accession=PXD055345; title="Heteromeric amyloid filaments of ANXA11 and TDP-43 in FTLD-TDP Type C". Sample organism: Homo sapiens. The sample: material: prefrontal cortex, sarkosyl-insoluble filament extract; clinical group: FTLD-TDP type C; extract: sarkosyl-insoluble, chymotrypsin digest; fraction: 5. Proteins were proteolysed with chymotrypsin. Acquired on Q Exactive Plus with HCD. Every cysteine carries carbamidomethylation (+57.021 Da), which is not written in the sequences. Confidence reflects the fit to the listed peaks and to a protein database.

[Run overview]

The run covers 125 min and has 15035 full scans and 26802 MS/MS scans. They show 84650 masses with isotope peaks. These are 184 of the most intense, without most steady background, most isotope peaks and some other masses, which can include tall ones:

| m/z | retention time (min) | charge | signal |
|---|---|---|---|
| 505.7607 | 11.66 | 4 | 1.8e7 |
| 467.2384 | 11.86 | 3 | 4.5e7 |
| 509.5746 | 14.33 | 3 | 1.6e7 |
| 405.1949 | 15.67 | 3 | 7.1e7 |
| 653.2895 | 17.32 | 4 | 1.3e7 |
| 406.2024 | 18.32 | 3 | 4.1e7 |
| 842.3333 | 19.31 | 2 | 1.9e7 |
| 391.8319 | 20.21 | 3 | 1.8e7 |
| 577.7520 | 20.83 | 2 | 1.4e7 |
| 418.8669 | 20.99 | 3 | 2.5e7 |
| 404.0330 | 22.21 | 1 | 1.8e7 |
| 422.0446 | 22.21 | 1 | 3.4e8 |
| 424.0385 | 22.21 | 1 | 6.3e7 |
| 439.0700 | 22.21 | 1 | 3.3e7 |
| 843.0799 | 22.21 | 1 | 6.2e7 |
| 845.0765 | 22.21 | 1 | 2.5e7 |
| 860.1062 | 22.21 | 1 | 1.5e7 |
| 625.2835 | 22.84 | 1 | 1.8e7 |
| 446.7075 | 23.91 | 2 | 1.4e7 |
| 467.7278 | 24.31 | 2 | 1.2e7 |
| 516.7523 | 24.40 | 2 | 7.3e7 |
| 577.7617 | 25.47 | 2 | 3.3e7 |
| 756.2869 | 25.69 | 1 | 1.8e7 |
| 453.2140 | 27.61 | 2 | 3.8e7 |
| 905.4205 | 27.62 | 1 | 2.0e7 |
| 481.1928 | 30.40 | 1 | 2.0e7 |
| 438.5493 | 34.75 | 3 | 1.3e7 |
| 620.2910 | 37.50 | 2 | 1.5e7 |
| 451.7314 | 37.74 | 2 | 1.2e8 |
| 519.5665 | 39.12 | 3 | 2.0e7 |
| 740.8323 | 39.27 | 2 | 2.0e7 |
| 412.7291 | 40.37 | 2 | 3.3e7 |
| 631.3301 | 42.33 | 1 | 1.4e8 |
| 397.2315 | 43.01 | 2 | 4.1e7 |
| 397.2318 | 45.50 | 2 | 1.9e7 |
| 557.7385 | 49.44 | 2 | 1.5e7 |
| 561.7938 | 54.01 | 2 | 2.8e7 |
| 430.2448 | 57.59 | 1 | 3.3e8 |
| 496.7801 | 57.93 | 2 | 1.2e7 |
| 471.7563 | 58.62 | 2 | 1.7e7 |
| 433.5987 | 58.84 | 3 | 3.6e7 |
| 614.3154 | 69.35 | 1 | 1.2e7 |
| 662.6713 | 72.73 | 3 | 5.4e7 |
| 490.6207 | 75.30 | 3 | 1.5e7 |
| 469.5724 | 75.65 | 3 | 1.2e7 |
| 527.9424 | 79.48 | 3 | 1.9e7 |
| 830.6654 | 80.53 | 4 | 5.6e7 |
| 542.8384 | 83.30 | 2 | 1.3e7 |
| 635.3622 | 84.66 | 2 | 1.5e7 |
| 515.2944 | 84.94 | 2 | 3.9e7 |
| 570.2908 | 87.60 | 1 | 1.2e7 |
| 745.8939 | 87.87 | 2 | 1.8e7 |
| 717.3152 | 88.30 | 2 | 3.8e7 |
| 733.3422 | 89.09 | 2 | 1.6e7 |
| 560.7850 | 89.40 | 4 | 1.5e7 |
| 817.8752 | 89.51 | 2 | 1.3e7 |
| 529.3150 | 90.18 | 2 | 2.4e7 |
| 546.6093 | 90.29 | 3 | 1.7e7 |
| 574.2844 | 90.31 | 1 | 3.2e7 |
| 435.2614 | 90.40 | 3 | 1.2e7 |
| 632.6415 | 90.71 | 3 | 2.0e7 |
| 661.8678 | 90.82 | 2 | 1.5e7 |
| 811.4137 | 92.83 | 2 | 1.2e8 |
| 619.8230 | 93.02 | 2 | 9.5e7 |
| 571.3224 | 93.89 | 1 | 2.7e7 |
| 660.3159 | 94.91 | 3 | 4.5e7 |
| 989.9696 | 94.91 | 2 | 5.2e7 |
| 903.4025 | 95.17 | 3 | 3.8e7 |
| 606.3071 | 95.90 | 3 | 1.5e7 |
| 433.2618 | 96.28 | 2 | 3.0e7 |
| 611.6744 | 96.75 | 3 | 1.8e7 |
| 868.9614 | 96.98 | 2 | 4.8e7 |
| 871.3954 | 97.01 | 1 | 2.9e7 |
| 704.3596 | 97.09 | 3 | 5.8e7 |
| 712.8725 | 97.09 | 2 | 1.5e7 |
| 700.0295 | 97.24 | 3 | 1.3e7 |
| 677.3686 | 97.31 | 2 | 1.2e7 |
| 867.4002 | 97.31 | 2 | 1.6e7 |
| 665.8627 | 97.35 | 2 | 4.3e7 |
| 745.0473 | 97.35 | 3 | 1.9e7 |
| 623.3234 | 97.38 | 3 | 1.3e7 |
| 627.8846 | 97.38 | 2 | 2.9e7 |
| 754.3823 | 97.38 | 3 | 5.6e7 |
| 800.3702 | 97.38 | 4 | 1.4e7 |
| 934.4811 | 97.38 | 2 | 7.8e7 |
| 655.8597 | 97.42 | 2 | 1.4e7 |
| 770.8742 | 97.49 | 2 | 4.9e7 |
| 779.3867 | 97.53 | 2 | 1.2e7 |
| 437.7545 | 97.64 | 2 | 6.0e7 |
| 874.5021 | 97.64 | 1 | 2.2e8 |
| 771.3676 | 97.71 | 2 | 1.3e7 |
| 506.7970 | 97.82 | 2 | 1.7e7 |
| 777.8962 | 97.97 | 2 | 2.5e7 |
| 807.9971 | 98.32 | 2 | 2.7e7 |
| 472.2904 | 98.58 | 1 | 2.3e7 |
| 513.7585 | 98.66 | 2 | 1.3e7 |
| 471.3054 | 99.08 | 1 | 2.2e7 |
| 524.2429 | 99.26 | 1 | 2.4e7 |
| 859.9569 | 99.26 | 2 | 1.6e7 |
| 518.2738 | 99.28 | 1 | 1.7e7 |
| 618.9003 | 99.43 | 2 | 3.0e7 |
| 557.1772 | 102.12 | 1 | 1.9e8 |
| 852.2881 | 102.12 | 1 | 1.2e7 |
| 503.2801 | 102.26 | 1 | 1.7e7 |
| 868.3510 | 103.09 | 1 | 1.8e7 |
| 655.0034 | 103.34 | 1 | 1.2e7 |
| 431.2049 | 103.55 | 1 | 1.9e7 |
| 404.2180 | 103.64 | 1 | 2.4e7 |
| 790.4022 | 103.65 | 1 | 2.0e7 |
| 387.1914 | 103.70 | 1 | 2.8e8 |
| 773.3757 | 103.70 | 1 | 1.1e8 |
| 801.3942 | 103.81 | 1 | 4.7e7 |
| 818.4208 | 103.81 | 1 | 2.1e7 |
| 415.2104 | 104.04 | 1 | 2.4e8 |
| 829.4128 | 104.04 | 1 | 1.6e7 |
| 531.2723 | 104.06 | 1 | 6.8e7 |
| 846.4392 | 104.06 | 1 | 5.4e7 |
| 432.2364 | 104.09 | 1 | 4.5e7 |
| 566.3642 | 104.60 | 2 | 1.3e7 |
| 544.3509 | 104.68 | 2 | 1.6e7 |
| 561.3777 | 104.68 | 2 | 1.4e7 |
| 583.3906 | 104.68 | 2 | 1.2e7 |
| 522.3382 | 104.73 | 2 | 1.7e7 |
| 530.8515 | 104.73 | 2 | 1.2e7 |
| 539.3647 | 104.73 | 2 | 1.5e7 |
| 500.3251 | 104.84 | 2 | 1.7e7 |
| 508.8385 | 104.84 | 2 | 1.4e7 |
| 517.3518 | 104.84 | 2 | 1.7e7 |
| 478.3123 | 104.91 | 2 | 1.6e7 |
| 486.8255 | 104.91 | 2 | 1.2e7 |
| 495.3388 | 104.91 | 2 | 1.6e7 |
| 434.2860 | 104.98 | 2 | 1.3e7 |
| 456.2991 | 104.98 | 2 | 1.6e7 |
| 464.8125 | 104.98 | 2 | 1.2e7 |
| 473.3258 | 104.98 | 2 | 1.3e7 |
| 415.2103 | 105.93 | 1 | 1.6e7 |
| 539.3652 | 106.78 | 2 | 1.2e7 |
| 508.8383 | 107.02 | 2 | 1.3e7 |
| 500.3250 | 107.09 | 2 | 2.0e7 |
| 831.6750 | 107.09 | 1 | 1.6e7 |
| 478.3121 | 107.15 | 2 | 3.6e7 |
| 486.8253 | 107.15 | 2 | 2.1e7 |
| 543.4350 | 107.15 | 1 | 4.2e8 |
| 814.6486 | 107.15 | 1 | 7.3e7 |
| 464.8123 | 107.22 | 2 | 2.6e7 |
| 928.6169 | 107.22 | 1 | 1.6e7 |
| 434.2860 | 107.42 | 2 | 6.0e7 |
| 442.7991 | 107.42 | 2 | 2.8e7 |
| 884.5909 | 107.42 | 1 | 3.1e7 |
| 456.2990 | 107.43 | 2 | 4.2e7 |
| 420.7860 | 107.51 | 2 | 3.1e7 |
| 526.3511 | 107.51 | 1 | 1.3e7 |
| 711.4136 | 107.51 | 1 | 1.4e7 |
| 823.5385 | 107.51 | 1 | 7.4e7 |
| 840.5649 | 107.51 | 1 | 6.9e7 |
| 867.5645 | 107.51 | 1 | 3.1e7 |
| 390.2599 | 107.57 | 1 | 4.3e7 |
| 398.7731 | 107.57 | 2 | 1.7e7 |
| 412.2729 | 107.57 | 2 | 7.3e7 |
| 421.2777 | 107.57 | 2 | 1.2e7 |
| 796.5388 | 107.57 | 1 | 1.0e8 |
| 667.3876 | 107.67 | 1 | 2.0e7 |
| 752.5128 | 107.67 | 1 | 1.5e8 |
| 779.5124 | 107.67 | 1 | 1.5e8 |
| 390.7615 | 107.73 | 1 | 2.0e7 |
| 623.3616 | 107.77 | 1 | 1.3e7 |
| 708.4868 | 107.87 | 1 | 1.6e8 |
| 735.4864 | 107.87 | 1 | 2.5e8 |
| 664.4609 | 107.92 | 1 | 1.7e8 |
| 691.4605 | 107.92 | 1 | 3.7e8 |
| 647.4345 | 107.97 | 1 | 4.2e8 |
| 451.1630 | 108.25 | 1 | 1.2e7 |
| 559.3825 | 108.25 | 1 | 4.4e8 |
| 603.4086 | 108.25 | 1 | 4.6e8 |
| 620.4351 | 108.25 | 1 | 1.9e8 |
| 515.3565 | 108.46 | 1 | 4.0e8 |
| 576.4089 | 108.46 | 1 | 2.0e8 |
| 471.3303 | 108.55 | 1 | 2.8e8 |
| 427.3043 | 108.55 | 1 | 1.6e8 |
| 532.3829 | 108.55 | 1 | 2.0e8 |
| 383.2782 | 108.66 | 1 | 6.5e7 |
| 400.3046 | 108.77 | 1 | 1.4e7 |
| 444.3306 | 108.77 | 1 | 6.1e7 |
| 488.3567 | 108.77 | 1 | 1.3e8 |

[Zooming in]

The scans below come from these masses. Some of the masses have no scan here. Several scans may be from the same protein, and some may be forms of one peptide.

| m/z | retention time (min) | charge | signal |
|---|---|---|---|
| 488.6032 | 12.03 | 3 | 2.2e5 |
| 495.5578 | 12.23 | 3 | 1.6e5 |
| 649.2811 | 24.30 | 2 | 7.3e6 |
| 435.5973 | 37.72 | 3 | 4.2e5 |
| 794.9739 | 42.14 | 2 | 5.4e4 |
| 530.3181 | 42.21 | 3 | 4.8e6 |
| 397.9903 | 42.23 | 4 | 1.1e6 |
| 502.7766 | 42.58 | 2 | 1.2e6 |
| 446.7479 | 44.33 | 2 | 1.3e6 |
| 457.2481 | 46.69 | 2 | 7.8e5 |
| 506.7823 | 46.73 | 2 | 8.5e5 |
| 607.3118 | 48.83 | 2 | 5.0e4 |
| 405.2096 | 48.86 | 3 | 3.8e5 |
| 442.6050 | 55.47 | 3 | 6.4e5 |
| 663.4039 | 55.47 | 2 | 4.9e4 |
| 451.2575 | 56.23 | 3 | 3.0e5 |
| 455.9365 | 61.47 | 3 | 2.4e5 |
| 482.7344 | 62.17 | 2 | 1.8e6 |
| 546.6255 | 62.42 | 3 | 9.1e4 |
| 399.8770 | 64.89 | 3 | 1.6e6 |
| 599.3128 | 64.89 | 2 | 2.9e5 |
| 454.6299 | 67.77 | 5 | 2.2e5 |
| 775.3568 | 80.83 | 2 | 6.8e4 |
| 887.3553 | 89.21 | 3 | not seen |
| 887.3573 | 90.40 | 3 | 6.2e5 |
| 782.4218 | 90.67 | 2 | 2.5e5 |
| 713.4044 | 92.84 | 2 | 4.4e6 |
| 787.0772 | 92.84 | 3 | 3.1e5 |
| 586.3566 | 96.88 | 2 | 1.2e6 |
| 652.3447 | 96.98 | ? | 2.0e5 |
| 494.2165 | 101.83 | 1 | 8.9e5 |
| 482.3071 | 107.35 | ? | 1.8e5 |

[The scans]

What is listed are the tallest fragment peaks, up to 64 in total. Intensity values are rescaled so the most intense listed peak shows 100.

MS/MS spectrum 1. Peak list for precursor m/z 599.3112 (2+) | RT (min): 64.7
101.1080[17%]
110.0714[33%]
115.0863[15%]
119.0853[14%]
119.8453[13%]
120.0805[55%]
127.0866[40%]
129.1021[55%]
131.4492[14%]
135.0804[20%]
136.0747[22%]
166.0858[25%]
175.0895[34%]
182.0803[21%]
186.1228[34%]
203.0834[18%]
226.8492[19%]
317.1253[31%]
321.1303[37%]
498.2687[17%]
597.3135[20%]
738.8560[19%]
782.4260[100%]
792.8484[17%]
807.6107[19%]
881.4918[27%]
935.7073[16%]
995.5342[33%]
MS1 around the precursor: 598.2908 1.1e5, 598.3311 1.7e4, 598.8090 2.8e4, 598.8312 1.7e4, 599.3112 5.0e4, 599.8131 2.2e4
Likeliest peptide: AMNVGKARGFF
Conf.: 0.99
What each peak is: 166.0858 (y1) | 597.3135 (y5) | 782.4260 (y7) | 881.4918 (y8) | 995.5342 (y9) | 498.2687 (y9^2) | 203.0834 (b2) | 317.1253 (b3) | 175.0895 (a2) | 186.1228 (int(GK)) | 101.1080 (immonium K) | 120.0805 (immonium F)

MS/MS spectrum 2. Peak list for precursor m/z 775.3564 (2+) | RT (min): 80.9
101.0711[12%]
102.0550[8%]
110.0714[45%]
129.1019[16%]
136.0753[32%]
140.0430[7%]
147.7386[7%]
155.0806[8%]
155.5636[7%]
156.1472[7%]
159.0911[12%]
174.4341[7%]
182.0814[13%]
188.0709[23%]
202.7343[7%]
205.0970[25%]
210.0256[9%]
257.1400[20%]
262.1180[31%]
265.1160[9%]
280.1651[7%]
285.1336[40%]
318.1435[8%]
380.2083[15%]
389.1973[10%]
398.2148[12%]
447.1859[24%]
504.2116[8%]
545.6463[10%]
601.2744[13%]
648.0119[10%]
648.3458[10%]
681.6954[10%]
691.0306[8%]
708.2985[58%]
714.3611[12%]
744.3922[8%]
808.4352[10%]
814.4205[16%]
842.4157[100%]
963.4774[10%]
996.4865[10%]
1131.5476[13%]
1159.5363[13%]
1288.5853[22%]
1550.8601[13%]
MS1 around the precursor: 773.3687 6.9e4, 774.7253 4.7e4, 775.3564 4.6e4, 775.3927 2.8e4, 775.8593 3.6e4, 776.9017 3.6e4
Likeliest peptide: MTRPDLQPGYEGW
Conf.: 0.99
What each peak is: 205.0970 (y1) | 262.1180 (y2) | 708.2985 (y6) | 389.1973 (b3) | 601.2744 (b5) | 714.3611 (b6) | 842.4157 (b7) | 996.4865 (b9) | 1159.5363 (b10) | 1288.5853 (b11) | 814.4205 (a7) | 155.0806 (int(PG)) | 318.1435 (int(PGY)) | 447.1859 (int(PGYE)) | 101.0711 (immonium Q) | 102.0550 (immonium E) | 136.0753 (immonium Y) | 159.0911 (immonium W)

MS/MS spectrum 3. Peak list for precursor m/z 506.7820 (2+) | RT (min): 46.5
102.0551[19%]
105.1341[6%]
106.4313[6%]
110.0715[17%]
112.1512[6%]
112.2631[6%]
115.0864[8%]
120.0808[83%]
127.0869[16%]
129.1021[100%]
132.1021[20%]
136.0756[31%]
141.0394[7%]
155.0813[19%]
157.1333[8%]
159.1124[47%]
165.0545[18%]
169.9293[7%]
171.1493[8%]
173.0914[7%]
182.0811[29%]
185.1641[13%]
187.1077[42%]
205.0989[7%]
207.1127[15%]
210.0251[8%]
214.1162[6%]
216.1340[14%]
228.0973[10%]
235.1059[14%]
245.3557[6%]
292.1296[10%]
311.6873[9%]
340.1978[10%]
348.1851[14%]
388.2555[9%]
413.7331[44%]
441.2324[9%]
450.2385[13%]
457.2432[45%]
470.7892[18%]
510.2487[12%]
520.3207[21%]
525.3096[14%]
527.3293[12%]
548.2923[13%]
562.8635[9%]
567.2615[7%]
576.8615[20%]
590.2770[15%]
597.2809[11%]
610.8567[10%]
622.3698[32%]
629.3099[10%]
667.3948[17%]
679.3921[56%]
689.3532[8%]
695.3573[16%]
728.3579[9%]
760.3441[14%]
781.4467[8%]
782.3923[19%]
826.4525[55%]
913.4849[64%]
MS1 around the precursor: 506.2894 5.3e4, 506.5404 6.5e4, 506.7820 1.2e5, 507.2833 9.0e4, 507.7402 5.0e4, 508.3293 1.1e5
Likeliest peptide: VSFGPHAGKL
Conf.: 0.99
What each peak is: 132.1021 (y1) | 388.2555 (y4) | 525.3096 (y5) | 622.3698 (y6) | 311.6873 (y6^2) | 679.3921 (y7) | 340.1978 (y7^2) | 826.4525 (y8) | 413.7331 (y8^2) | 913.4849 (y9) | 457.2432 (y9^2) | 187.1077 (b2) | 441.2324 (b9^2) | 159.1124 (a2) | 127.0869 (int(GP-CO)) | 155.0813 (int(GP)) | 205.0989 (int(FG)) | 207.1127 (int(SF-CO)) | 235.1059 (int(SF)) | 292.1296 (int(SFG)) | 110.0715 (immonium H) | 120.0808 (immonium F)

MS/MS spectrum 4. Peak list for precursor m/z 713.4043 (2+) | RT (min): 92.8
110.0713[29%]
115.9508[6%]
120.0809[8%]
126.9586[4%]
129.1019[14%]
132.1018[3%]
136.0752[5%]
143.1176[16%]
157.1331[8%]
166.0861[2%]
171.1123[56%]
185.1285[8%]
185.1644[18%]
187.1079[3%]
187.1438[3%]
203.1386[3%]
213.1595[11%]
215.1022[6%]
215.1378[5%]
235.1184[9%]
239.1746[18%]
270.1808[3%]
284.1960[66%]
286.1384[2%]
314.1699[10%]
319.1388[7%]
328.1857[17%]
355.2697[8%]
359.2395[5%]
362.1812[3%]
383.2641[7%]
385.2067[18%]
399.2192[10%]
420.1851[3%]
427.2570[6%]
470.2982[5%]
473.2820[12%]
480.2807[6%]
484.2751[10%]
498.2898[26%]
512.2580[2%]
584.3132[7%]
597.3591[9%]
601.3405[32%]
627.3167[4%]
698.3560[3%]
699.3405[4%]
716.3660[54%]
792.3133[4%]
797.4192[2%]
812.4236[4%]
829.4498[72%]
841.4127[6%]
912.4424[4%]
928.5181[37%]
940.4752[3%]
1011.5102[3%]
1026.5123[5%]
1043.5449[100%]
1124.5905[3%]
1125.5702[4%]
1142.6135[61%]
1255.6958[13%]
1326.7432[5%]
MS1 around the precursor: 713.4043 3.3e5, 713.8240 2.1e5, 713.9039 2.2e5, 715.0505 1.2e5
Likeliest peptide: VAIVDVIDQNRAL
Conf.: 0.99
What each peak is: 132.1018 (y1) | 203.1386 (y2) | 359.2395 (y3) | 473.2820 (y4) | 601.3405 (y5) | 716.3660 (y6) | 829.4498 (y7) | 928.5181 (y8) | 1043.5449 (y9) | 1142.6135 (y10) | 1255.6958 (y11) | 1326.7432 (y12) | 171.1123 (b2) | 284.1960 (b3) | 383.2641 (b4) | 498.2898 (b5) | 597.3591 (b6) | 185.1285 (y2-H2O) | 584.3132 (y5-NH3) | 698.3560 (y6-H2O) | 699.3405 (y6-NH3) | 812.4236 (y7-NH3) | 1026.5123 (y9-NH3) | 480.2807 (b5-H2O) | 143.1176 (a2) | 355.2697 (a4) | 470.2982 (a5) | 185.1644 (int(IV-CO)) | 187.1079 (int(VD-CO)) | 213.1595 (int(IV)) | 215.1022 (int(VD)) | 314.1699 (int(VDV)) | 328.1857 (int(IVD)) | 427.2570 (int(IVDV))

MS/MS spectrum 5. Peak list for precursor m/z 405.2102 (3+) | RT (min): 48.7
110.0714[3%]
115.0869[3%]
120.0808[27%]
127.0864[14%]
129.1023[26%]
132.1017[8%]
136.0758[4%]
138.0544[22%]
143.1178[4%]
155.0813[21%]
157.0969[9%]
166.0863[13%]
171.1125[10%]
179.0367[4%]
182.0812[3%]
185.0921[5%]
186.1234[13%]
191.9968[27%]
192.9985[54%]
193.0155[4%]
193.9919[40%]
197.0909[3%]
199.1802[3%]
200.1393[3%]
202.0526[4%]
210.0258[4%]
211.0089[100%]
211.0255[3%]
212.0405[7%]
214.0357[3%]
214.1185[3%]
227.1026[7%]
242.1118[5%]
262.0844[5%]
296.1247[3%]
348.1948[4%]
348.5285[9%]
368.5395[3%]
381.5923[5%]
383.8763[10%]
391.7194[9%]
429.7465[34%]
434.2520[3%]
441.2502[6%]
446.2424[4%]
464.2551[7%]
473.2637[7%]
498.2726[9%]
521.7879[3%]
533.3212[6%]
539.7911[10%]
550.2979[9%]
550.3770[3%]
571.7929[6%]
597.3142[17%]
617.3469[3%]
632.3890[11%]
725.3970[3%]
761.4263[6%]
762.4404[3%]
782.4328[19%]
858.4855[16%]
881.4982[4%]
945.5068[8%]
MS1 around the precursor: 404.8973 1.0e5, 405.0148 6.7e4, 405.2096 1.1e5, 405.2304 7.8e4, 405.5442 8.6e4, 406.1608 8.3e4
Relative to scan 1, the neutral mass is about 16.00 Da heavier. Recurring here: scan 1's y1, y5, y7, y8 and y9^2.
Likeliest peptide: AM(ox)NVGKARGFF
Conf.: 0.99
What each peak is: 166.0863 (y1) | 597.3142 (y5) | 782.4328 (y7) | 391.7194 (y7^2) | 881.4982 (y8) | 441.2502 (y8^2) | 498.2726 (y9^2) | 571.7929 (y10^2) | 539.7911 (y10-CH4SO^2) | 155.0813 (b2-CH4SO) | 383.8763 (parent-CH4SO^3) | 120.0808 (immonium F)

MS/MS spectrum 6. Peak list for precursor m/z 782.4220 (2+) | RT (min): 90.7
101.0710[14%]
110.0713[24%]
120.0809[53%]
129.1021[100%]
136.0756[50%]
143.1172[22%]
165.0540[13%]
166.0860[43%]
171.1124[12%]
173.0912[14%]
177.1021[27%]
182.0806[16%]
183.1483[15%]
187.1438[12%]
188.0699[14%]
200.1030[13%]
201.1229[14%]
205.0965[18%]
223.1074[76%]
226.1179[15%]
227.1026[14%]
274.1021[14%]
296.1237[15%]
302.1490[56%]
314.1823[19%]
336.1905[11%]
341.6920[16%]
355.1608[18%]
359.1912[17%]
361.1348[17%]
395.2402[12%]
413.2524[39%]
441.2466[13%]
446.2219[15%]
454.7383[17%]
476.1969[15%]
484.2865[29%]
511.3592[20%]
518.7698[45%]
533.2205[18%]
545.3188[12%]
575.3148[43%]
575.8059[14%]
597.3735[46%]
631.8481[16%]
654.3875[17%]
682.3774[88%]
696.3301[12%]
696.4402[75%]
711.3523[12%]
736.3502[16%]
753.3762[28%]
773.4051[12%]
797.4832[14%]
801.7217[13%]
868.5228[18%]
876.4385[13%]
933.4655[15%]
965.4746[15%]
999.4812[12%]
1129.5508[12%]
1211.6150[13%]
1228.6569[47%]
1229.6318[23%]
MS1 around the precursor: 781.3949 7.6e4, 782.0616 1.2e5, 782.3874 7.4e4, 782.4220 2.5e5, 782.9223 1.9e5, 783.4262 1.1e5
Likeliest peptide: ANKVALVTASTDGIGF
Conf.: 0.99
What each peak is: 166.0860 (y1) | 223.1074 (y2) | 336.1905 (y3) | 696.3301 (y7) | 314.1823 (b3) | 413.2524 (b4) | 484.2865 (b5) | 597.3735 (b6) | 696.4402 (b7) | 797.4832 (b8) | 868.5228 (b9) | 1228.6569 (b13) | 205.0965 (y2-H2O) | 395.2402 (b4-H2O) | 1211.6150 (b13-NH3) | 773.4051 (parent-H2O^2) | 274.1021 (int(TDG)) | 359.1912 (int(VTAS)) | 361.1348 (int(STDG)) | 120.0809 (immonium F)

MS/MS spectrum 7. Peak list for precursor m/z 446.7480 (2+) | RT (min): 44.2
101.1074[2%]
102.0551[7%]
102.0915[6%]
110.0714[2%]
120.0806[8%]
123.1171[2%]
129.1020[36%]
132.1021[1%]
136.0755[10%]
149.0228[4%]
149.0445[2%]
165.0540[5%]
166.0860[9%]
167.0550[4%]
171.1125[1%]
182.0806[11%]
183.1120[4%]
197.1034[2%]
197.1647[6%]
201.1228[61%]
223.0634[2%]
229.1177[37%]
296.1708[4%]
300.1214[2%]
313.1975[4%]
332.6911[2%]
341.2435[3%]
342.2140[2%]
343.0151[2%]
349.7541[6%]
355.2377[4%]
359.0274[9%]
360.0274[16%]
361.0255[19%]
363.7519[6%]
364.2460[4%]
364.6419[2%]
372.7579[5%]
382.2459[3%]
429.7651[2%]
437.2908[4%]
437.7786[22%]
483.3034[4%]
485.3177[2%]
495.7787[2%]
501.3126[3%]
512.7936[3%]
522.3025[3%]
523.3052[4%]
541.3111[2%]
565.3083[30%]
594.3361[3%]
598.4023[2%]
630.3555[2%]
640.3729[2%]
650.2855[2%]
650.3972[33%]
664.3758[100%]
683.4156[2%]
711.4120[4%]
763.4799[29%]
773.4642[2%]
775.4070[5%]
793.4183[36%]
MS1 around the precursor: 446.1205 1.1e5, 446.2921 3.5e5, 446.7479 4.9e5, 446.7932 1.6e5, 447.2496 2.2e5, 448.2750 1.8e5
Likeliest peptide: VEVGRVAY
Conf.: 0.99
What each peak is: 182.0806 (y1) | 565.3083 (y5) | 664.3758 (y6) | 332.6911 (y6^2) | 793.4183 (y7) | 229.1177 (b2) | 541.3111 (b5) | 640.3729 (b6) | 711.4120 (b7) | 775.4070 (y7-H2O) | 201.1228 (a2) | 683.4156 (a7) | 171.1125 (int(VA)) | 313.1975 (int(VGR)) | 102.0551 (immonium E) | 136.0755 (immonium Y)

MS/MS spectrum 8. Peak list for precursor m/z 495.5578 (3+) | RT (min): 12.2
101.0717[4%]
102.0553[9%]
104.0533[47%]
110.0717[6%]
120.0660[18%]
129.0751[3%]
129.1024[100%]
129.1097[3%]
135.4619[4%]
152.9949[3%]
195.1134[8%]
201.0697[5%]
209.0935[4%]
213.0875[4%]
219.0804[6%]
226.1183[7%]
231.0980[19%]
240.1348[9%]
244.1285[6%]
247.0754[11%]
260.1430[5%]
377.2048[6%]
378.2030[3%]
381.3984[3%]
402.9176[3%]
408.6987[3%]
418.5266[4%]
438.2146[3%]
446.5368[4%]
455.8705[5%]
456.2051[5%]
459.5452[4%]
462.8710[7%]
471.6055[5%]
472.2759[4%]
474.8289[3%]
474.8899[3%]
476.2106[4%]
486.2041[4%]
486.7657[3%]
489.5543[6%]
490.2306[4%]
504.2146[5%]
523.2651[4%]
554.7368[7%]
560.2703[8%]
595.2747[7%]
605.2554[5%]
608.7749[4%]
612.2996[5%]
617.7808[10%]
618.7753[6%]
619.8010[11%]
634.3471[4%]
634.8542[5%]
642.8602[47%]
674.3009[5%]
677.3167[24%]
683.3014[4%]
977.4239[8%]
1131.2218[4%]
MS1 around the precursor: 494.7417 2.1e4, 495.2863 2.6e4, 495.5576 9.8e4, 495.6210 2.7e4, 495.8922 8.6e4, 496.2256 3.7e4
Likeliest peptide: MDKEKEESMKET
Conf.: 0.99
What each peak is: 120.0660 (y1) | 377.2048 (y3) | 595.2747 (y5) | 619.8010 (y10^2) | 677.3167 (y11^2) | 247.0754 (b2) | 504.2146 (b4) | 977.4239 (b8) | 554.7368 (b9^2) | 618.7753 (b10^2) | 683.3014 (b11^2) | 102.0553 (y1-H2O) | 231.0980 (y2-H2O) | 490.2306 (y4-H2O) | 486.2041 (b4-H2O) | 674.3009 (b11-H2O^2) | 219.0804 (a2) | 489.5543 (parent-H2O^3) | 104.0533 (immonium M)

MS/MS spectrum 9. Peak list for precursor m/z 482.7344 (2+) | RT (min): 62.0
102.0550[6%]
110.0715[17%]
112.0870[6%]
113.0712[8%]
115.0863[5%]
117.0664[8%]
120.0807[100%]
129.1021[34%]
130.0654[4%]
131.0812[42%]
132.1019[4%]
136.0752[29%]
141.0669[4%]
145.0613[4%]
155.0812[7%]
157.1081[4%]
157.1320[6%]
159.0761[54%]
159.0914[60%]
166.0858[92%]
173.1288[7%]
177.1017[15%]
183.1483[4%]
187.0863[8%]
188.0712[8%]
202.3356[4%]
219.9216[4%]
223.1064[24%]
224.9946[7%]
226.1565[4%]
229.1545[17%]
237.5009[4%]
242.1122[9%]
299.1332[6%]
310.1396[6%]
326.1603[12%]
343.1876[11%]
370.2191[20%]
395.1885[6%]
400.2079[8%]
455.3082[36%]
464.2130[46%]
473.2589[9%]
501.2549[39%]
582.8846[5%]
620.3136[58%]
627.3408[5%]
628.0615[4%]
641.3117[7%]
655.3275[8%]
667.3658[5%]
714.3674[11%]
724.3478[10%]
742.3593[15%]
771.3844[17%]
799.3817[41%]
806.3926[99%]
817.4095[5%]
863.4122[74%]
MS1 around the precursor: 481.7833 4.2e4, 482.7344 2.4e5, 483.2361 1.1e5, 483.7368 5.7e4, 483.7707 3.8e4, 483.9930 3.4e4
Likeliest peptide: TGWRPGSGF
Conf.: 0.99
What each peak is: 166.0858 (y1) | 223.1064 (y2) | 310.1396 (y3) | 464.2130 (y5) | 620.3136 (y6) | 806.3926 (y7) | 863.4122 (y8) | 159.0761 (b2) | 501.2549 (b4) | 655.3275 (b6) | 742.3593 (b7) | 799.3817 (b8) | 395.1885 (y7-NH3^2) | 141.0669 (b2-H2O) | 724.3478 (b7-H2O) | 131.0812 (a2) | 473.2589 (a4) | 714.3674 (a7) | 771.3844 (a8) | 117.0664 (int(GS-CO)) | 145.0613 (int(GS)) | 155.0812 (int(PG)) | 242.1122 (int(PGS)) | 299.1332 (int(PGSG)) | 343.1876 (int(WR)) | 400.2079 (int(GWR)) | 112.0870 (immonium R-NH3) | 120.0807 (immonium F) | 159.0914 (immonium W)

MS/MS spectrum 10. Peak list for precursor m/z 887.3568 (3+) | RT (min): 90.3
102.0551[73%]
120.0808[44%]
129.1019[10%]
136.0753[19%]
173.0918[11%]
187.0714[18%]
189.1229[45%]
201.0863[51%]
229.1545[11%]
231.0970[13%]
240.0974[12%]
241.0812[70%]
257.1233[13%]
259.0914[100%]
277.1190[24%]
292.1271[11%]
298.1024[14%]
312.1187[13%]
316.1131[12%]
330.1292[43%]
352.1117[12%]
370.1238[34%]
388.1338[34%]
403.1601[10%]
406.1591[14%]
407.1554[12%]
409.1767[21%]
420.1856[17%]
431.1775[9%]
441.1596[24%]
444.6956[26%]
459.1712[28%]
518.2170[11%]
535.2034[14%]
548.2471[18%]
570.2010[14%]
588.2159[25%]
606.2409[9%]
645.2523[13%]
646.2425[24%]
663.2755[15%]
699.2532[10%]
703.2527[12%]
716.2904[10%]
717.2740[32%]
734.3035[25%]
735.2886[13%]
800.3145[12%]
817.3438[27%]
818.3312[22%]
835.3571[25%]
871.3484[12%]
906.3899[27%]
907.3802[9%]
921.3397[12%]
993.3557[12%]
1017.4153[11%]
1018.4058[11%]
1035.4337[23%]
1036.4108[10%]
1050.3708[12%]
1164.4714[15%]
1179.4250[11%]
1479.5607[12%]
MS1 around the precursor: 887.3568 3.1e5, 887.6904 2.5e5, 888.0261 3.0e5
Likeliest peptide: QQYQDATAEEEGEFEEEAEEEVA
Conf.: 0.99
What each peak is: 189.1229 (y2) | 257.1233 (b2) | 420.1856 (b3) | 548.2471 (b4) | 663.2755 (b5) | 734.3035 (b6) | 835.3571 (b7) | 906.3899 (b8) | 1035.4337 (b9) | 1164.4714 (b10) | 1479.5607 (b13) | 240.0974 (b2-NH3) | 403.1601 (b3-NH3) | 645.2523 (b5-H2O) | 646.2425 (b5-NH3) | 716.2904 (b6-H2O) | 717.2740 (b6-NH3) | 817.3438 (b7-H2O) | 818.3312 (b7-NH3) | 1017.4153 (b9-H2O) | 1018.4058 (b9-NH3) | 298.1024 (int(EEG-H2O)) | 312.1187 (int(AEE-H2O)) | 316.1131 (int(EEG)) | 330.1292 (int(AEE)) | 370.1238 (int(EEE-H2O)) | 388.1338 (int(EEE)) | 406.1591 (int(EFE)) | 407.1554 (int(YQD)) | 431.1775 (int(TAEE)) | 459.1712 (int(AEEE)) | 535.2034 (int(EFEE)) | 102.0551 (immonium E) | 120.0808 (immonium F) | 136.0753 (immonium Y)

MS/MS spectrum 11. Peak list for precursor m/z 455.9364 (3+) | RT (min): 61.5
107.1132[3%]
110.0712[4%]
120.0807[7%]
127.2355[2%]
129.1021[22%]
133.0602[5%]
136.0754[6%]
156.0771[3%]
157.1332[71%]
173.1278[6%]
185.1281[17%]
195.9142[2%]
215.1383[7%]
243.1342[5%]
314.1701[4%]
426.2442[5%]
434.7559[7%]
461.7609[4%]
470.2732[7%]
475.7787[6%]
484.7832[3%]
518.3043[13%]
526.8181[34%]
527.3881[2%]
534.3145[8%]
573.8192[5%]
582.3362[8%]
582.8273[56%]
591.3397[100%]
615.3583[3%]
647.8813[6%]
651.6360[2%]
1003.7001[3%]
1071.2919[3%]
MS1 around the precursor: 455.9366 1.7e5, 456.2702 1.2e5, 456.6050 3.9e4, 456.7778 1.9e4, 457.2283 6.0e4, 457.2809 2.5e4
Likeliest peptide: AIELAPRNIRVN
Conf.: 0.99
What each peak is: 133.0602 (y1) | 615.3583 (y5) | 434.7559 (y7^2) | 470.2732 (y8^2) | 526.8181 (y9^2) | 591.3397 (y10^2) | 647.8813 (y11^2) | 185.1281 (b2) | 314.1701 (b3) | 426.2442 (y7-NH3^2) | 461.7609 (y8-NH3^2) | 518.3043 (y9-NH3^2) | 582.3362 (y10-H2O^2) | 582.8273 (y10-NH3^2) | 157.1332 (a2) | 215.1383 (int(IE-CO)) | 243.1342 (int(IE))

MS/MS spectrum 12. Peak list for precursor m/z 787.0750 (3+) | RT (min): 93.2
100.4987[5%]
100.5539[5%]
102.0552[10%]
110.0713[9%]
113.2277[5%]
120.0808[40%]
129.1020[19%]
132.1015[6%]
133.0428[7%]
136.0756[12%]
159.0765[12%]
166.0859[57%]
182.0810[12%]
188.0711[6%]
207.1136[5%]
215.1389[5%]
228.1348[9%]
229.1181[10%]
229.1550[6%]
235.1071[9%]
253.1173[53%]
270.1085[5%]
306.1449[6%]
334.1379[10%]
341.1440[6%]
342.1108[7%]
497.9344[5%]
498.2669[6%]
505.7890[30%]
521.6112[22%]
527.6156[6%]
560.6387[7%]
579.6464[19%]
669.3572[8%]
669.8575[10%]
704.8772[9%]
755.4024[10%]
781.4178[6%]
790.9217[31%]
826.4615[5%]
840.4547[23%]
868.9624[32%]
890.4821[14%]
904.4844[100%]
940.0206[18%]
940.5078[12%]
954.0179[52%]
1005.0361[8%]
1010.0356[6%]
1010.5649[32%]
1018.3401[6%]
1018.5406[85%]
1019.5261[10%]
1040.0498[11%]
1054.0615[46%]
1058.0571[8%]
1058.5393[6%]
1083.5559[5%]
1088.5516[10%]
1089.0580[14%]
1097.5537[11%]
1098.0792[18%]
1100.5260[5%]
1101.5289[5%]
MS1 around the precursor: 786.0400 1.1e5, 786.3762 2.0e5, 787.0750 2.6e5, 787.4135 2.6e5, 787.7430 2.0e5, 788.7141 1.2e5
Likeliest peptide: RRLAPITSDPTEATAVGAVEASF
Conf.: 0.99
What each peak is: 166.0859 (y1) | 253.1173 (y2) | 1010.5649 (b9) | 505.7890 (b9^2) | 669.3572 (b12^2) | 704.8772 (b13^2) | 755.4024 (b14^2) | 790.9217 (b15^2) | 840.4547 (b16^2) | 868.9624 (b17^2) | 904.4844 (b18^2) | 954.0179 (b19^2) | 1018.5406 (b20^2) | 1054.0615 (b21^2) | 235.1071 (y2-H2O) | 306.1449 (y3-H2O) | 1089.0580 (b22-NH3^2) | 159.0765 (int(AS)) | 215.1389 (int(IT)) | 228.1348 (int(AVG)) | 229.1181 (int(VE)) | 102.0552 (immonium E) | 120.0808 (immonium F) | 669.8575 (b12^2 13C)

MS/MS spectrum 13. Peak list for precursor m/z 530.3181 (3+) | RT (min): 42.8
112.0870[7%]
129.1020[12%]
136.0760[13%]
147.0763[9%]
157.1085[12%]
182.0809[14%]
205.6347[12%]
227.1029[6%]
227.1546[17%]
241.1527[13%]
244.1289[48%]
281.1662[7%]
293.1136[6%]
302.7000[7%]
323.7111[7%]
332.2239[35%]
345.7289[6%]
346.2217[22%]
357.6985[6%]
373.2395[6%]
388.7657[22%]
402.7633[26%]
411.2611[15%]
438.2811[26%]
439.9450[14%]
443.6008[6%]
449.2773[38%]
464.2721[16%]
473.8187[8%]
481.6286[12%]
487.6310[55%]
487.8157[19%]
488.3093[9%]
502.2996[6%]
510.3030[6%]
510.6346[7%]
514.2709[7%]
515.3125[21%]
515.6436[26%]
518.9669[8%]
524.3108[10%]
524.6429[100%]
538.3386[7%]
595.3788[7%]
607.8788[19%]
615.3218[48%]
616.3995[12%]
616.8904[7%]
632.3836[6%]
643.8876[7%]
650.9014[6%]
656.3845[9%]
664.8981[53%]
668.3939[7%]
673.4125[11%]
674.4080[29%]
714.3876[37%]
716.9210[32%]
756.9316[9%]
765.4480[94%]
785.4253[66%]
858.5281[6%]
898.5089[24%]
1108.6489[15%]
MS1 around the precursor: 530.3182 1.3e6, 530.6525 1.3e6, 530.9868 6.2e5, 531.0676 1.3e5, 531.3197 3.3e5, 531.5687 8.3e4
Likeliest peptide: RPRAPIIAVTRNPQ
Conf.: 0.99
What each peak is: 147.0763 (y1) | 244.1289 (y2) | 514.2709 (y4) | 615.3218 (y5) | 714.3876 (y6) | 357.6985 (y6^2) | 785.4253 (y7) | 898.5089 (y8) | 1108.6489 (y10) | 668.3939 (y12^2) | 716.9210 (y13^2) | 205.6347 (b3^2) | 241.1527 (b4^2) | 346.2217 (b6^2) | 402.7633 (b7^2) | 438.2811 (b8^2) | 487.8157 (b9^2) | 538.3386 (b10^2) | 673.4125 (b12^2) | 227.1029 (y2-NH3) | 464.2721 (b4-NH3) | 281.1662 (b5-NH3^2) | 674.4080 (b6-NH3) | 858.5281 (b8-NH3) | 607.8788 (b11-NH3^2) | 664.8981 (b12-NH3^2) | 524.3108 (parent-H2O^3) | 524.6429 (parent-NH3^3) | 595.3788 (int(PIIAVT)) | 112.0870 (immonium R-NH3)

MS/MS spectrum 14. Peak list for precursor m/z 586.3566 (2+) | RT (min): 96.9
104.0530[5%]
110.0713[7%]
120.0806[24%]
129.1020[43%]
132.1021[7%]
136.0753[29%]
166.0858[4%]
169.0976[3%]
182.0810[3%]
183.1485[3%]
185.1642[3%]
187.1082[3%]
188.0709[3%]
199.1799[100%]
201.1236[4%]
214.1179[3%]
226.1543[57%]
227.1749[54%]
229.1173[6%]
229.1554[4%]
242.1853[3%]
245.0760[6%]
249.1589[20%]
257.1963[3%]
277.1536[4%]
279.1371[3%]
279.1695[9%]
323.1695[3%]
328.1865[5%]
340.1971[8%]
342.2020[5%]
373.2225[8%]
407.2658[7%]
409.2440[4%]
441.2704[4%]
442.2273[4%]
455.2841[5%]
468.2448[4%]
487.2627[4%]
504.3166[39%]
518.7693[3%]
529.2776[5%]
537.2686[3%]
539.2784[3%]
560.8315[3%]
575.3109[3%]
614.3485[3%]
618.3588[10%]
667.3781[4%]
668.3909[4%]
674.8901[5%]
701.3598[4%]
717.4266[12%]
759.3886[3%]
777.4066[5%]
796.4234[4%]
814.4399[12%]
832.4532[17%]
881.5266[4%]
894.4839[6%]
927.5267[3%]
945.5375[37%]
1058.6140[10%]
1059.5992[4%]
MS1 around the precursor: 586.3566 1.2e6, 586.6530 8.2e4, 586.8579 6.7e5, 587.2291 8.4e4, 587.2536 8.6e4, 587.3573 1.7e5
Likeliest peptide: ILLDVNPKFL
Conf.: 0.99
What each peak is: 132.1021 (y1) | 279.1695 (y2) | 407.2658 (y3) | 504.3166 (y4) | 618.3588 (y5) | 717.4266 (y6) | 832.4532 (y7) | 945.5375 (y8) | 1058.6140 (y9) | 227.1749 (b2) | 455.2841 (b4) | 668.3909 (b6) | 814.4399 (y7-H2O) | 927.5267 (y8-H2O) | 199.1799 (a2) | 201.1236 (int(LD-CO)) | 214.1179 (int(VN)) | 226.1543 (int(PK)) | 229.1173 (int(LD)) | 328.1865 (int(LDV)) | 340.1971 (int(NPK)) | 342.2020 (int(LLD)) | 373.2225 (int(PKF)) | 441.2704 (int(LLDV)) | 442.2273 (int(LDVN)) | 487.2627 (int(NPKF)) | 120.0806 (immonium F)

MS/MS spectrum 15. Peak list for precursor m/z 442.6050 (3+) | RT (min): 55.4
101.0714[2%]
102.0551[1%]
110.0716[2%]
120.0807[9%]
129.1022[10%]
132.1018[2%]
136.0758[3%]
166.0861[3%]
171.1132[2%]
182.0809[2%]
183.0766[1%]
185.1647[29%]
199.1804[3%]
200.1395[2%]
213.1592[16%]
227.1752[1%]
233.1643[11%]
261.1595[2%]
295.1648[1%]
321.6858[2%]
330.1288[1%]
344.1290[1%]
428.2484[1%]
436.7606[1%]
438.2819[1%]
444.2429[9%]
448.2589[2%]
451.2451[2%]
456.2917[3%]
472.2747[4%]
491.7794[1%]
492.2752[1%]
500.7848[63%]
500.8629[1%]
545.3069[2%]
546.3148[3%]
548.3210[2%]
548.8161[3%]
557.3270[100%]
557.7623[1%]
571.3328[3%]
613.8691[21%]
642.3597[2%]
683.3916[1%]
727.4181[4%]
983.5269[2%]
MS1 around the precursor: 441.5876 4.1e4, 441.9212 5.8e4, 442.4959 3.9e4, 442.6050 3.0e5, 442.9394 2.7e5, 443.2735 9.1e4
Likeliest peptide: VLIGAQGVGRRSL
Conf.: 0.98
What each peak is: 132.1018 (y1) | 436.7606 (y8^2) | 472.2747 (y9^2) | 500.7848 (y10^2) | 557.3270 (y11^2) | 613.8691 (y12^2) | 213.1592 (b2) | 571.3328 (y5-NH3) | 727.4181 (y7-NH3) | 491.7794 (y10-H2O^2) | 492.2752 (y10-NH3^2) | 548.3210 (y11-H2O^2) | 548.8161 (y11-NH3^2) | 185.1647 (a2) | 171.1132 (int(IG)) | 199.1804 (int(LI-CO)) | 227.1752 (int(LI)) | 101.0714 (immonium Q)

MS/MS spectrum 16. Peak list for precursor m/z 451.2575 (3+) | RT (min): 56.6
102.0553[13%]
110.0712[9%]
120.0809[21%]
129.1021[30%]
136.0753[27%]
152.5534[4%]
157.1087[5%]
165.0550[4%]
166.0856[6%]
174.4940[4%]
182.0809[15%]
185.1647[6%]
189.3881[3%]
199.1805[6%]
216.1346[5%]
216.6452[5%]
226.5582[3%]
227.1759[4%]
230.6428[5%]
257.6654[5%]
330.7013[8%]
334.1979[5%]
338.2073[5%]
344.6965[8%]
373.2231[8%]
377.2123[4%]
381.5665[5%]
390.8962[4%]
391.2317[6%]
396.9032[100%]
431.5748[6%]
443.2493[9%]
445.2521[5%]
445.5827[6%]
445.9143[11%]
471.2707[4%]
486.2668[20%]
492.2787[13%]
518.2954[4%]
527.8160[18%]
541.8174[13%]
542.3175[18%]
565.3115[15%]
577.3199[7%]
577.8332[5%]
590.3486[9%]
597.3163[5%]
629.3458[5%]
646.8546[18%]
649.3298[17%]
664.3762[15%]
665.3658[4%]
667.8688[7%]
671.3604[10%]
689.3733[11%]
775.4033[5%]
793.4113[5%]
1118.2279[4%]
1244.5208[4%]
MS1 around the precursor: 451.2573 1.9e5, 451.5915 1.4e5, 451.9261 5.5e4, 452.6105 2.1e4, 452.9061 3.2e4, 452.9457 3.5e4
Against scan 7, this peptide measures about 459.27 Da heavier. Recurring here: scan 7's y1, y5, y6 and y7.
Likeliest peptide: RRFVEVGRVAY
Conf.: 0.99
What each peak is: 182.0809 (y1) | 565.3115 (y5) | 664.3762 (y6) | 793.4113 (y7) | 157.1087 (b2^2) | 230.6428 (b3^2) | 344.6965 (b5^2) | 775.4033 (y7-H2O) | 443.2493 (b3-NH3) | 542.3175 (b4-NH3) | 671.3604 (b5-NH3) | 492.2787 (b8-NH3^2) | 541.8174 (b9-NH3^2) | 445.2521 (parent-H2O^3) | 445.5827 (parent-NH3^3) | 102.0553 (immonium E) | 120.0809 (immonium F) | 136.0753 (immonium Y)

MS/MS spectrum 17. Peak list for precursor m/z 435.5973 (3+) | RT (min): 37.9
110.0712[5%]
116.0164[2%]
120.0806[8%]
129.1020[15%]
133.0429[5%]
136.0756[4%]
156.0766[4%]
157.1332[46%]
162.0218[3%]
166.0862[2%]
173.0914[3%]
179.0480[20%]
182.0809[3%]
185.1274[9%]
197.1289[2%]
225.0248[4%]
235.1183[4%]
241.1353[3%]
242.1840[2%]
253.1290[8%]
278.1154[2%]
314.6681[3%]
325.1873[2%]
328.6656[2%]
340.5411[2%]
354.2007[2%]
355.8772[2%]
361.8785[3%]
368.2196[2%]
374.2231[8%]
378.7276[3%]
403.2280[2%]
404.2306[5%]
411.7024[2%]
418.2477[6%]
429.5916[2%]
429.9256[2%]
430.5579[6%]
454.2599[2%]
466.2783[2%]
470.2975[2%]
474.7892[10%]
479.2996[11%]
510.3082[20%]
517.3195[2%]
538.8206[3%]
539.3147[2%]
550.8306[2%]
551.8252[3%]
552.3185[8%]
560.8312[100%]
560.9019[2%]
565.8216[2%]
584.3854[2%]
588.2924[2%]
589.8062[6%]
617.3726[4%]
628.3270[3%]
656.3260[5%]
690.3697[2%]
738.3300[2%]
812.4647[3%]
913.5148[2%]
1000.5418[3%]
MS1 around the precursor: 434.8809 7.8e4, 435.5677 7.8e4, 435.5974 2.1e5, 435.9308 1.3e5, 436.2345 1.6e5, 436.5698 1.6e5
Likeliest peptide: AITAIKGVGRRY
Conf.: 0.99
What each peak is: 182.0809 (y1) | 354.2007 (y6^2) | 418.2477 (y7^2) | 474.7892 (y8^2) | 510.3082 (y9^2) | 340.5411 (y9^3) | 560.8312 (y10^2) | 374.2231 (y10^3) | 617.3726 (y11^2) | 185.1274 (b2) | 470.2975 (b5) | 690.3697 (y6-NH3) | 466.2783 (y8-NH3^2) | 551.8252 (y10-H2O^2) | 552.3185 (y10-NH3^2) | 157.1332 (a2) | 429.5916 (parent-H2O^3) | 429.9256 (parent-NH3^3) | 173.0914 (int(TA)) | 242.1840 (int(IK)) | 136.0756 (immonium Y)

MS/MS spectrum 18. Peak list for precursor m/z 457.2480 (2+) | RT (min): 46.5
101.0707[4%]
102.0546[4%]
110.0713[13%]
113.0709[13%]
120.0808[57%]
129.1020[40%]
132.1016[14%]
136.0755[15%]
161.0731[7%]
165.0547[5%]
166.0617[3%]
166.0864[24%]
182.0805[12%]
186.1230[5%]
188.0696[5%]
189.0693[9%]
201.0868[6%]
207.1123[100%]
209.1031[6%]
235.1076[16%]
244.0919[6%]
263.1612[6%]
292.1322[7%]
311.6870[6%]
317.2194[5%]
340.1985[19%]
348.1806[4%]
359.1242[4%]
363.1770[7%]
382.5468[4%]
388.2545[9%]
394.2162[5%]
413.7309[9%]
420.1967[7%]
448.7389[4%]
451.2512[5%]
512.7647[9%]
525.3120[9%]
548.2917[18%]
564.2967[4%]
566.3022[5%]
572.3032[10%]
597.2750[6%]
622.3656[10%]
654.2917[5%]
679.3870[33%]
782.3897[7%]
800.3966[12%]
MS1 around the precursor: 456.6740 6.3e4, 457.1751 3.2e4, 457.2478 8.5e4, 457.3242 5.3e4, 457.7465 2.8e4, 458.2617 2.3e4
Against scan 3, this peptide measures about 99.07 Da lighter. Shared peaks include that scan's y1, y4, y5, y6, y6^2, y7, y7^2 and y8^2.
Likeliest peptide: SFGPHAGKL
Conf.: 0.99
What each peak is: 132.1016 (y1) | 317.2194 (y3) | 388.2545 (y4) | 525.3120 (y5) | 263.1612 (y5^2) | 622.3656 (y6) | 311.6870 (y6^2) | 679.3870 (y7) | 340.1985 (y7^2) | 413.7309 (y8^2) | 235.1076 (b2) | 292.1322 (b3) | 597.2750 (b6) | 654.2917 (b7) | 782.3897 (b8) | 207.1123 (a2) | 448.7389 (parent-NH3^2) | 186.1230 (int(GK)) | 209.1031 (int(HA)) | 363.1770 (int(GPHA)) | 394.2162 (int(HAGK)) | 110.0713 (immonium H) | 120.0808 (immonium F)

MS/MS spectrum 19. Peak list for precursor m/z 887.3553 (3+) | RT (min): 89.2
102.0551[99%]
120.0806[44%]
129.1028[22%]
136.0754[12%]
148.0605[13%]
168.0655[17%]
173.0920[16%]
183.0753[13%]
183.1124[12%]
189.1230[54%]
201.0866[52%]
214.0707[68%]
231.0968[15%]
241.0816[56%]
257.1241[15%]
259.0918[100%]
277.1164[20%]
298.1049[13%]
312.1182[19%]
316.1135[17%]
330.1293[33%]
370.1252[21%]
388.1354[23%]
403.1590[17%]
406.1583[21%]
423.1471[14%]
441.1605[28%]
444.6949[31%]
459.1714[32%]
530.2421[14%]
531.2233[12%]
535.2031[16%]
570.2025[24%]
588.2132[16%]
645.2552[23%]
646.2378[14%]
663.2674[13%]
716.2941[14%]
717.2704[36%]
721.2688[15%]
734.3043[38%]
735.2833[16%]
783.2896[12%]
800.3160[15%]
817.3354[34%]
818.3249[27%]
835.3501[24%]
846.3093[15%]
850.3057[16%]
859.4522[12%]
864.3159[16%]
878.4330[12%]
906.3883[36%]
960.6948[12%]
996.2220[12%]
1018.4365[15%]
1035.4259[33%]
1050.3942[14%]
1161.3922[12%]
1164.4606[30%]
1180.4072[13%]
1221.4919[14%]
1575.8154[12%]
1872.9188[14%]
The same precursor as scan 10. Recurring here: that scan's b2, b5, b6, b7, b8, b9, b10 and y2.
Likeliest peptide: QQYQDATAEEEGEFEEEAEEEVA
Conf.: 0.90
What each peak is: 189.1230 (y2) | 257.1241 (b2) | 663.2674 (b5) | 734.3043 (b6) | 835.3501 (b7) | 906.3883 (b8) | 1035.4259 (b9) | 1164.4606 (b10) | 403.1590 (b3-NH3) | 645.2552 (b5-H2O) | 646.2378 (b5-NH3) | 716.2941 (b6-H2O) | 717.2704 (b6-NH3) | 817.3354 (b7-H2O) | 818.3249 (b7-NH3) | 312.1182 (int(AEE-H2O)) | 316.1135 (int(EEG)) | 330.1293 (int(AEE)) | 406.1583 (int(EFE)) | 459.1714 (int(AEEE)) | 102.0551 (immonium E) | 120.0806 (immonium F) | 136.0754 (immonium Y)

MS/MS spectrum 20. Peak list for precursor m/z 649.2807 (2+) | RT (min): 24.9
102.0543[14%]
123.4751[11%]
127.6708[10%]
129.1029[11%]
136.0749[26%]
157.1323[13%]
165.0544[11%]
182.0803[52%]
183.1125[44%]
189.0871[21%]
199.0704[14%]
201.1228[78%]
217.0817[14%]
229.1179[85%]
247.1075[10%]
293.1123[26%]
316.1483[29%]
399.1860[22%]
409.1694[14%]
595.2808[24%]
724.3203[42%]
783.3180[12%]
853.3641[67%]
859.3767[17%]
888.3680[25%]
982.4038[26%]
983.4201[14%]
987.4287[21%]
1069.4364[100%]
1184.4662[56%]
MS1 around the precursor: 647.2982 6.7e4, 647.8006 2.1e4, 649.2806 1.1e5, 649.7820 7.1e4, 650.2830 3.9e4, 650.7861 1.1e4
Likeliest peptide: LDSEEERQEY
Conf.: 0.99
What each peak is: 182.0803 (y1) | 595.2808 (y4) | 724.3203 (y5) | 853.3641 (y6) | 982.4038 (y7) | 1069.4364 (y8) | 1184.4662 (y9) | 229.1179 (b2) | 316.1483 (b3) | 859.3767 (b7) | 987.4287 (b8) | 293.1123 (y2-H2O) | 201.1228 (a2) | 189.0871 (int(SE-CO)) | 199.0704 (int(SE-H2O)) | 217.0817 (int(SE)) | 102.0543 (immonium E) | 136.0749 (immonium Y)

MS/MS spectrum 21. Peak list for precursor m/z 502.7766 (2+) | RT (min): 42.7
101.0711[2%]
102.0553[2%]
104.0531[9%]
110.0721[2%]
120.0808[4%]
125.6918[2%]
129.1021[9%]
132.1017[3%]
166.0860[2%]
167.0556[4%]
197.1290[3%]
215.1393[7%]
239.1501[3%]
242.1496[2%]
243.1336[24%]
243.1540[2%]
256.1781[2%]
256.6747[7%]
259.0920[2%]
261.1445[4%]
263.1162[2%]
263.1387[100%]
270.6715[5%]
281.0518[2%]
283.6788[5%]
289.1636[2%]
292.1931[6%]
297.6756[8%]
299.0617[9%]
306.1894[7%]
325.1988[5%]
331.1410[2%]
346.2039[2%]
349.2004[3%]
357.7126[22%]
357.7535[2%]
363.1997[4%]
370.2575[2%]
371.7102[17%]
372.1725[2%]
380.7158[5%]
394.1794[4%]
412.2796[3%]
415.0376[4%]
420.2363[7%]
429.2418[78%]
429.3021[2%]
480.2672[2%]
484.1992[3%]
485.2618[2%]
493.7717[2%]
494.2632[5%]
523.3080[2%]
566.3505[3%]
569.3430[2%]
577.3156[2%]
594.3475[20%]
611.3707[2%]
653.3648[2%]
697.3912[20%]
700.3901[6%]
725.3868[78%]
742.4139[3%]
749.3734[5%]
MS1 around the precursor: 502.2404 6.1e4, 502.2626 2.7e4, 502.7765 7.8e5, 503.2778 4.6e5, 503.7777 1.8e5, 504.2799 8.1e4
Likeliest peptide: VRRQAMPF
Conf.: 0.99
What each peak is: 166.0860 (y1) | 263.1387 (y2) | 394.1794 (y3) | 749.3734 (y6) | 256.1781 (b2) | 412.2796 (b3) | 270.6715 (b4^2) | 611.3707 (b5) | 306.1894 (b5^2) | 742.4139 (b6) | 371.7102 (b6^2) | 420.2363 (b7^2) | 239.1501 (b2-NH3) | 523.3080 (b4-NH3) | 594.3475 (b5-NH3) | 297.6756 (b5-NH3^2) | 725.3868 (b6-NH3) | 363.1997 (b6-NH3^2) | 493.7717 (parent-H2O^2) | 494.2632 (parent-NH3^2) | 331.1410 (int(QAM)) | 101.0711 (immonium Q) | 104.0531 (immonium M) | 120.0808 (immonium F)

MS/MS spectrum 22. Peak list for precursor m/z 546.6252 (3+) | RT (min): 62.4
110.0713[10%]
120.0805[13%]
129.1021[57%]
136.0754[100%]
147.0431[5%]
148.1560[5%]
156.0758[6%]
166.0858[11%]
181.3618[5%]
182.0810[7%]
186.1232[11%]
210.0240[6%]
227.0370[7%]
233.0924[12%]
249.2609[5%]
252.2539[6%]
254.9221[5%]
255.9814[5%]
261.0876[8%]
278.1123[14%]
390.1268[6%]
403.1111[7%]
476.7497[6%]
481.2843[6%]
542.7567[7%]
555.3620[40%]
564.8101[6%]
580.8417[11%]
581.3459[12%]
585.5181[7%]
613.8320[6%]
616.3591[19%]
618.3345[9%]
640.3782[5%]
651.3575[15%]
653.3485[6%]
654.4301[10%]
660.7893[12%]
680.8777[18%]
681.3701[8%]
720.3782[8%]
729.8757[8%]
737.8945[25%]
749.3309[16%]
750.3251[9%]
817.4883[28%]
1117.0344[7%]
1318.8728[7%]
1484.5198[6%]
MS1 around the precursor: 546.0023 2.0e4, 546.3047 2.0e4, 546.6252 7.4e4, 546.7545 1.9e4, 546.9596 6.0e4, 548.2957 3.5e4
Likeliest peptide: YNEATGGKYVPRAVL
Conf.: 0.99
What each peak is: 555.3620 (y5) | 654.4301 (y6) | 817.4883 (y7) | 580.8417 (y11^2) | 616.3591 (y12^2) | 680.8777 (y13^2) | 737.8945 (y14^2) | 278.1123 (b2) | 261.0876 (b2-NH3) | 390.1268 (b3-NH3) | 186.1232 (int(GK)) | 136.0754 (immonium Y) | 581.3459 (y11^2 13C)

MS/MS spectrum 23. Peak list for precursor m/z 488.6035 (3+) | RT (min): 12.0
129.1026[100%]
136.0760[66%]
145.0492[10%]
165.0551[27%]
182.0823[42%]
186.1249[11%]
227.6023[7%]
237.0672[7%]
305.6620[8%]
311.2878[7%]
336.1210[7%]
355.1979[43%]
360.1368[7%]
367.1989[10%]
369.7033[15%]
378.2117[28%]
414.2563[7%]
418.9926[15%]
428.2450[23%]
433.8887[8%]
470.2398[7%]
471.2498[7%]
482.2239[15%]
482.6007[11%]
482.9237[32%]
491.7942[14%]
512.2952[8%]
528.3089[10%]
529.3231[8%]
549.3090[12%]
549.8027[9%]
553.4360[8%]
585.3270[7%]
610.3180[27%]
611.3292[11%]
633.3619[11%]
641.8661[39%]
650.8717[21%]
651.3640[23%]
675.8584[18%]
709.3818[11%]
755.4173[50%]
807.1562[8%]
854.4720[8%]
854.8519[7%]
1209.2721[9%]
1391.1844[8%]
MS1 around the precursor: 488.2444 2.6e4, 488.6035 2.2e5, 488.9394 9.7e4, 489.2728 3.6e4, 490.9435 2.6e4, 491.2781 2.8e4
Likeliest peptide: LNRQKDVKDGKY
Conf.: 0.99
What each peak is: 182.0823 (y1) | 367.1989 (y3) | 482.2239 (y4) | 610.3180 (y5) | 305.6620 (y5^2) | 709.3818 (y6) | 355.1979 (y6^2) | 675.8584 (y11^2) | 512.2952 (b4) | 755.4173 (b6) | 378.2117 (b6^2) | 854.4720 (b7) | 491.7942 (b8^2) | 549.3090 (b9^2) | 641.8661 (b11^2) | 369.7033 (b6-NH3^2) | 633.3619 (b11-NH3^2) | 482.6007 (parent-H2O^3) | 482.9237 (parent-NH3^3) | 186.1249 (int(GK)) | 136.0760 (immonium Y)

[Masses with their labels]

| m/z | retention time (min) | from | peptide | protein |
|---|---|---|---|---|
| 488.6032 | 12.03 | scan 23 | LNRQKDVKDGKY | RPS18 |
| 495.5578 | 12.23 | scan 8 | MDKEKEESMKET | DHRS4 (or a close relative) |
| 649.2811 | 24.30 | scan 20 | LDSEEERQEY | TGM2 |
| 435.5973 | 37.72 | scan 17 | AITAIKGVGRRY | RPS18 |
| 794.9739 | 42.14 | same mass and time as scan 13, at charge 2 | RPRAPIIAVTRNPQ | PKM |
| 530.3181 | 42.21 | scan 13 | RPRAPIIAVTRNPQ | PKM |
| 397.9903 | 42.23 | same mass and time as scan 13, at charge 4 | RPRAPIIAVTRNPQ | PKM |
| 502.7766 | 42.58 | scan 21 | VRRQAMPF | RPL14 |
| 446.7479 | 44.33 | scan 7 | VEVGRVAY | RPL14 |
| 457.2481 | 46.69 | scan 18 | SFGPHAGKL | RPL14 |
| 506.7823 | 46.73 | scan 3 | VSFGPHAGKL | RPL14 |
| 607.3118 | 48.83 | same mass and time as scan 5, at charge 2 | AM(ox)NVGKARGFF | PKM |
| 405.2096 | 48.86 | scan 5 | AM(ox)NVGKARGFF | PKM |
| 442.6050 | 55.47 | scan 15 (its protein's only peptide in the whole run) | VLIGAQGVGRRSL | MPP2 (or a close relative) (rests on one peptide) |
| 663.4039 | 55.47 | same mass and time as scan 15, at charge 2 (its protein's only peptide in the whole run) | VLIGAQGVGRRSL | MPP2 (or a close relative) (rests on one peptide) |
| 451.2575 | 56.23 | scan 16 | RRFVEVGRVAY | RPL14 |
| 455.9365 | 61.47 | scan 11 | AIELAPRNIRVN | DHRS4 (or a close relative) |
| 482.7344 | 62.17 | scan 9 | TGWRPGSGF | PKM |
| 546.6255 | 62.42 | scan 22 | YNEATGGKYVPRAVL | TUBB4B |
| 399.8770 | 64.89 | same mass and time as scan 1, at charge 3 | AMNVGKARGFF | PKM |
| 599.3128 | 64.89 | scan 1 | AMNVGKARGFF | PKM |
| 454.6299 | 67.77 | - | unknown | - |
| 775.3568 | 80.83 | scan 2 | MTRPDLQPGYEGW | TGM2 |
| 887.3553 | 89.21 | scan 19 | QQYQDATAEEEGEFEEEAEEEVA | TUBB4B |
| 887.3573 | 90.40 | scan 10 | QQYQDATAEEEGEFEEEAEEEVA | TUBB4B |
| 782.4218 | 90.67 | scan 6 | ANKVALVTASTDGIGF | DHRS4 |
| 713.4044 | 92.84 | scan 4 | VAIVDVIDQNRAL | RPL14 |
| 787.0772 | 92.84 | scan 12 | RRLAPITSDPTEATAVGAVEASF | PKM |
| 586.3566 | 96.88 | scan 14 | ILLDVNPKFL | TGM2 |
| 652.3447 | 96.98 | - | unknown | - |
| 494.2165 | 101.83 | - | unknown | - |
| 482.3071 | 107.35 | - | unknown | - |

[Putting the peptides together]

- Scans 1, 5, 9, 12 and 13: 4 peptides of Pyruvate kinase PKM (PKM, P14618). These scans cover residues 399-421, 445-458, 493-503 and 513-521 of its 531 residues.
- Scans 2, 14 and 20: 3 peptides of Protein-glutamine gamma-glutamyltransferase 2 (TGM2, P21980). These scans cover residues 150-159, 195-204 and 342-354 of its 687 residues.
- Scans 3, 4, 7, 16, 18 and 21: 6 peptides of Large ribosomal subunit protein eL14 (RPL14, P50914). These scans cover residues 4-37 and 45-52 of its 215 residues.
- Scans 6, 8 and 11: 3 peptides of Dehydrogenase/reductase SDR family member 4 (DHRS4, Q9BTZ2). These scans cover residues 31-46, 197-208 and 225-236 of its 278 residues. 2 of the peptides could also come from a close relative.
- Scans 10, 19 and 22: 2 peptides of Tubulin beta-4B chain (TUBB4B, P68371). These scans cover residues 51-65 and 423-445 of its 445 residues.
- Scans 17 and 23: 2 peptides of Small ribosomal subunit protein uS13 (RPS18, P62269). These scans cover residues 29-40 and 84-95 of its 152 residues.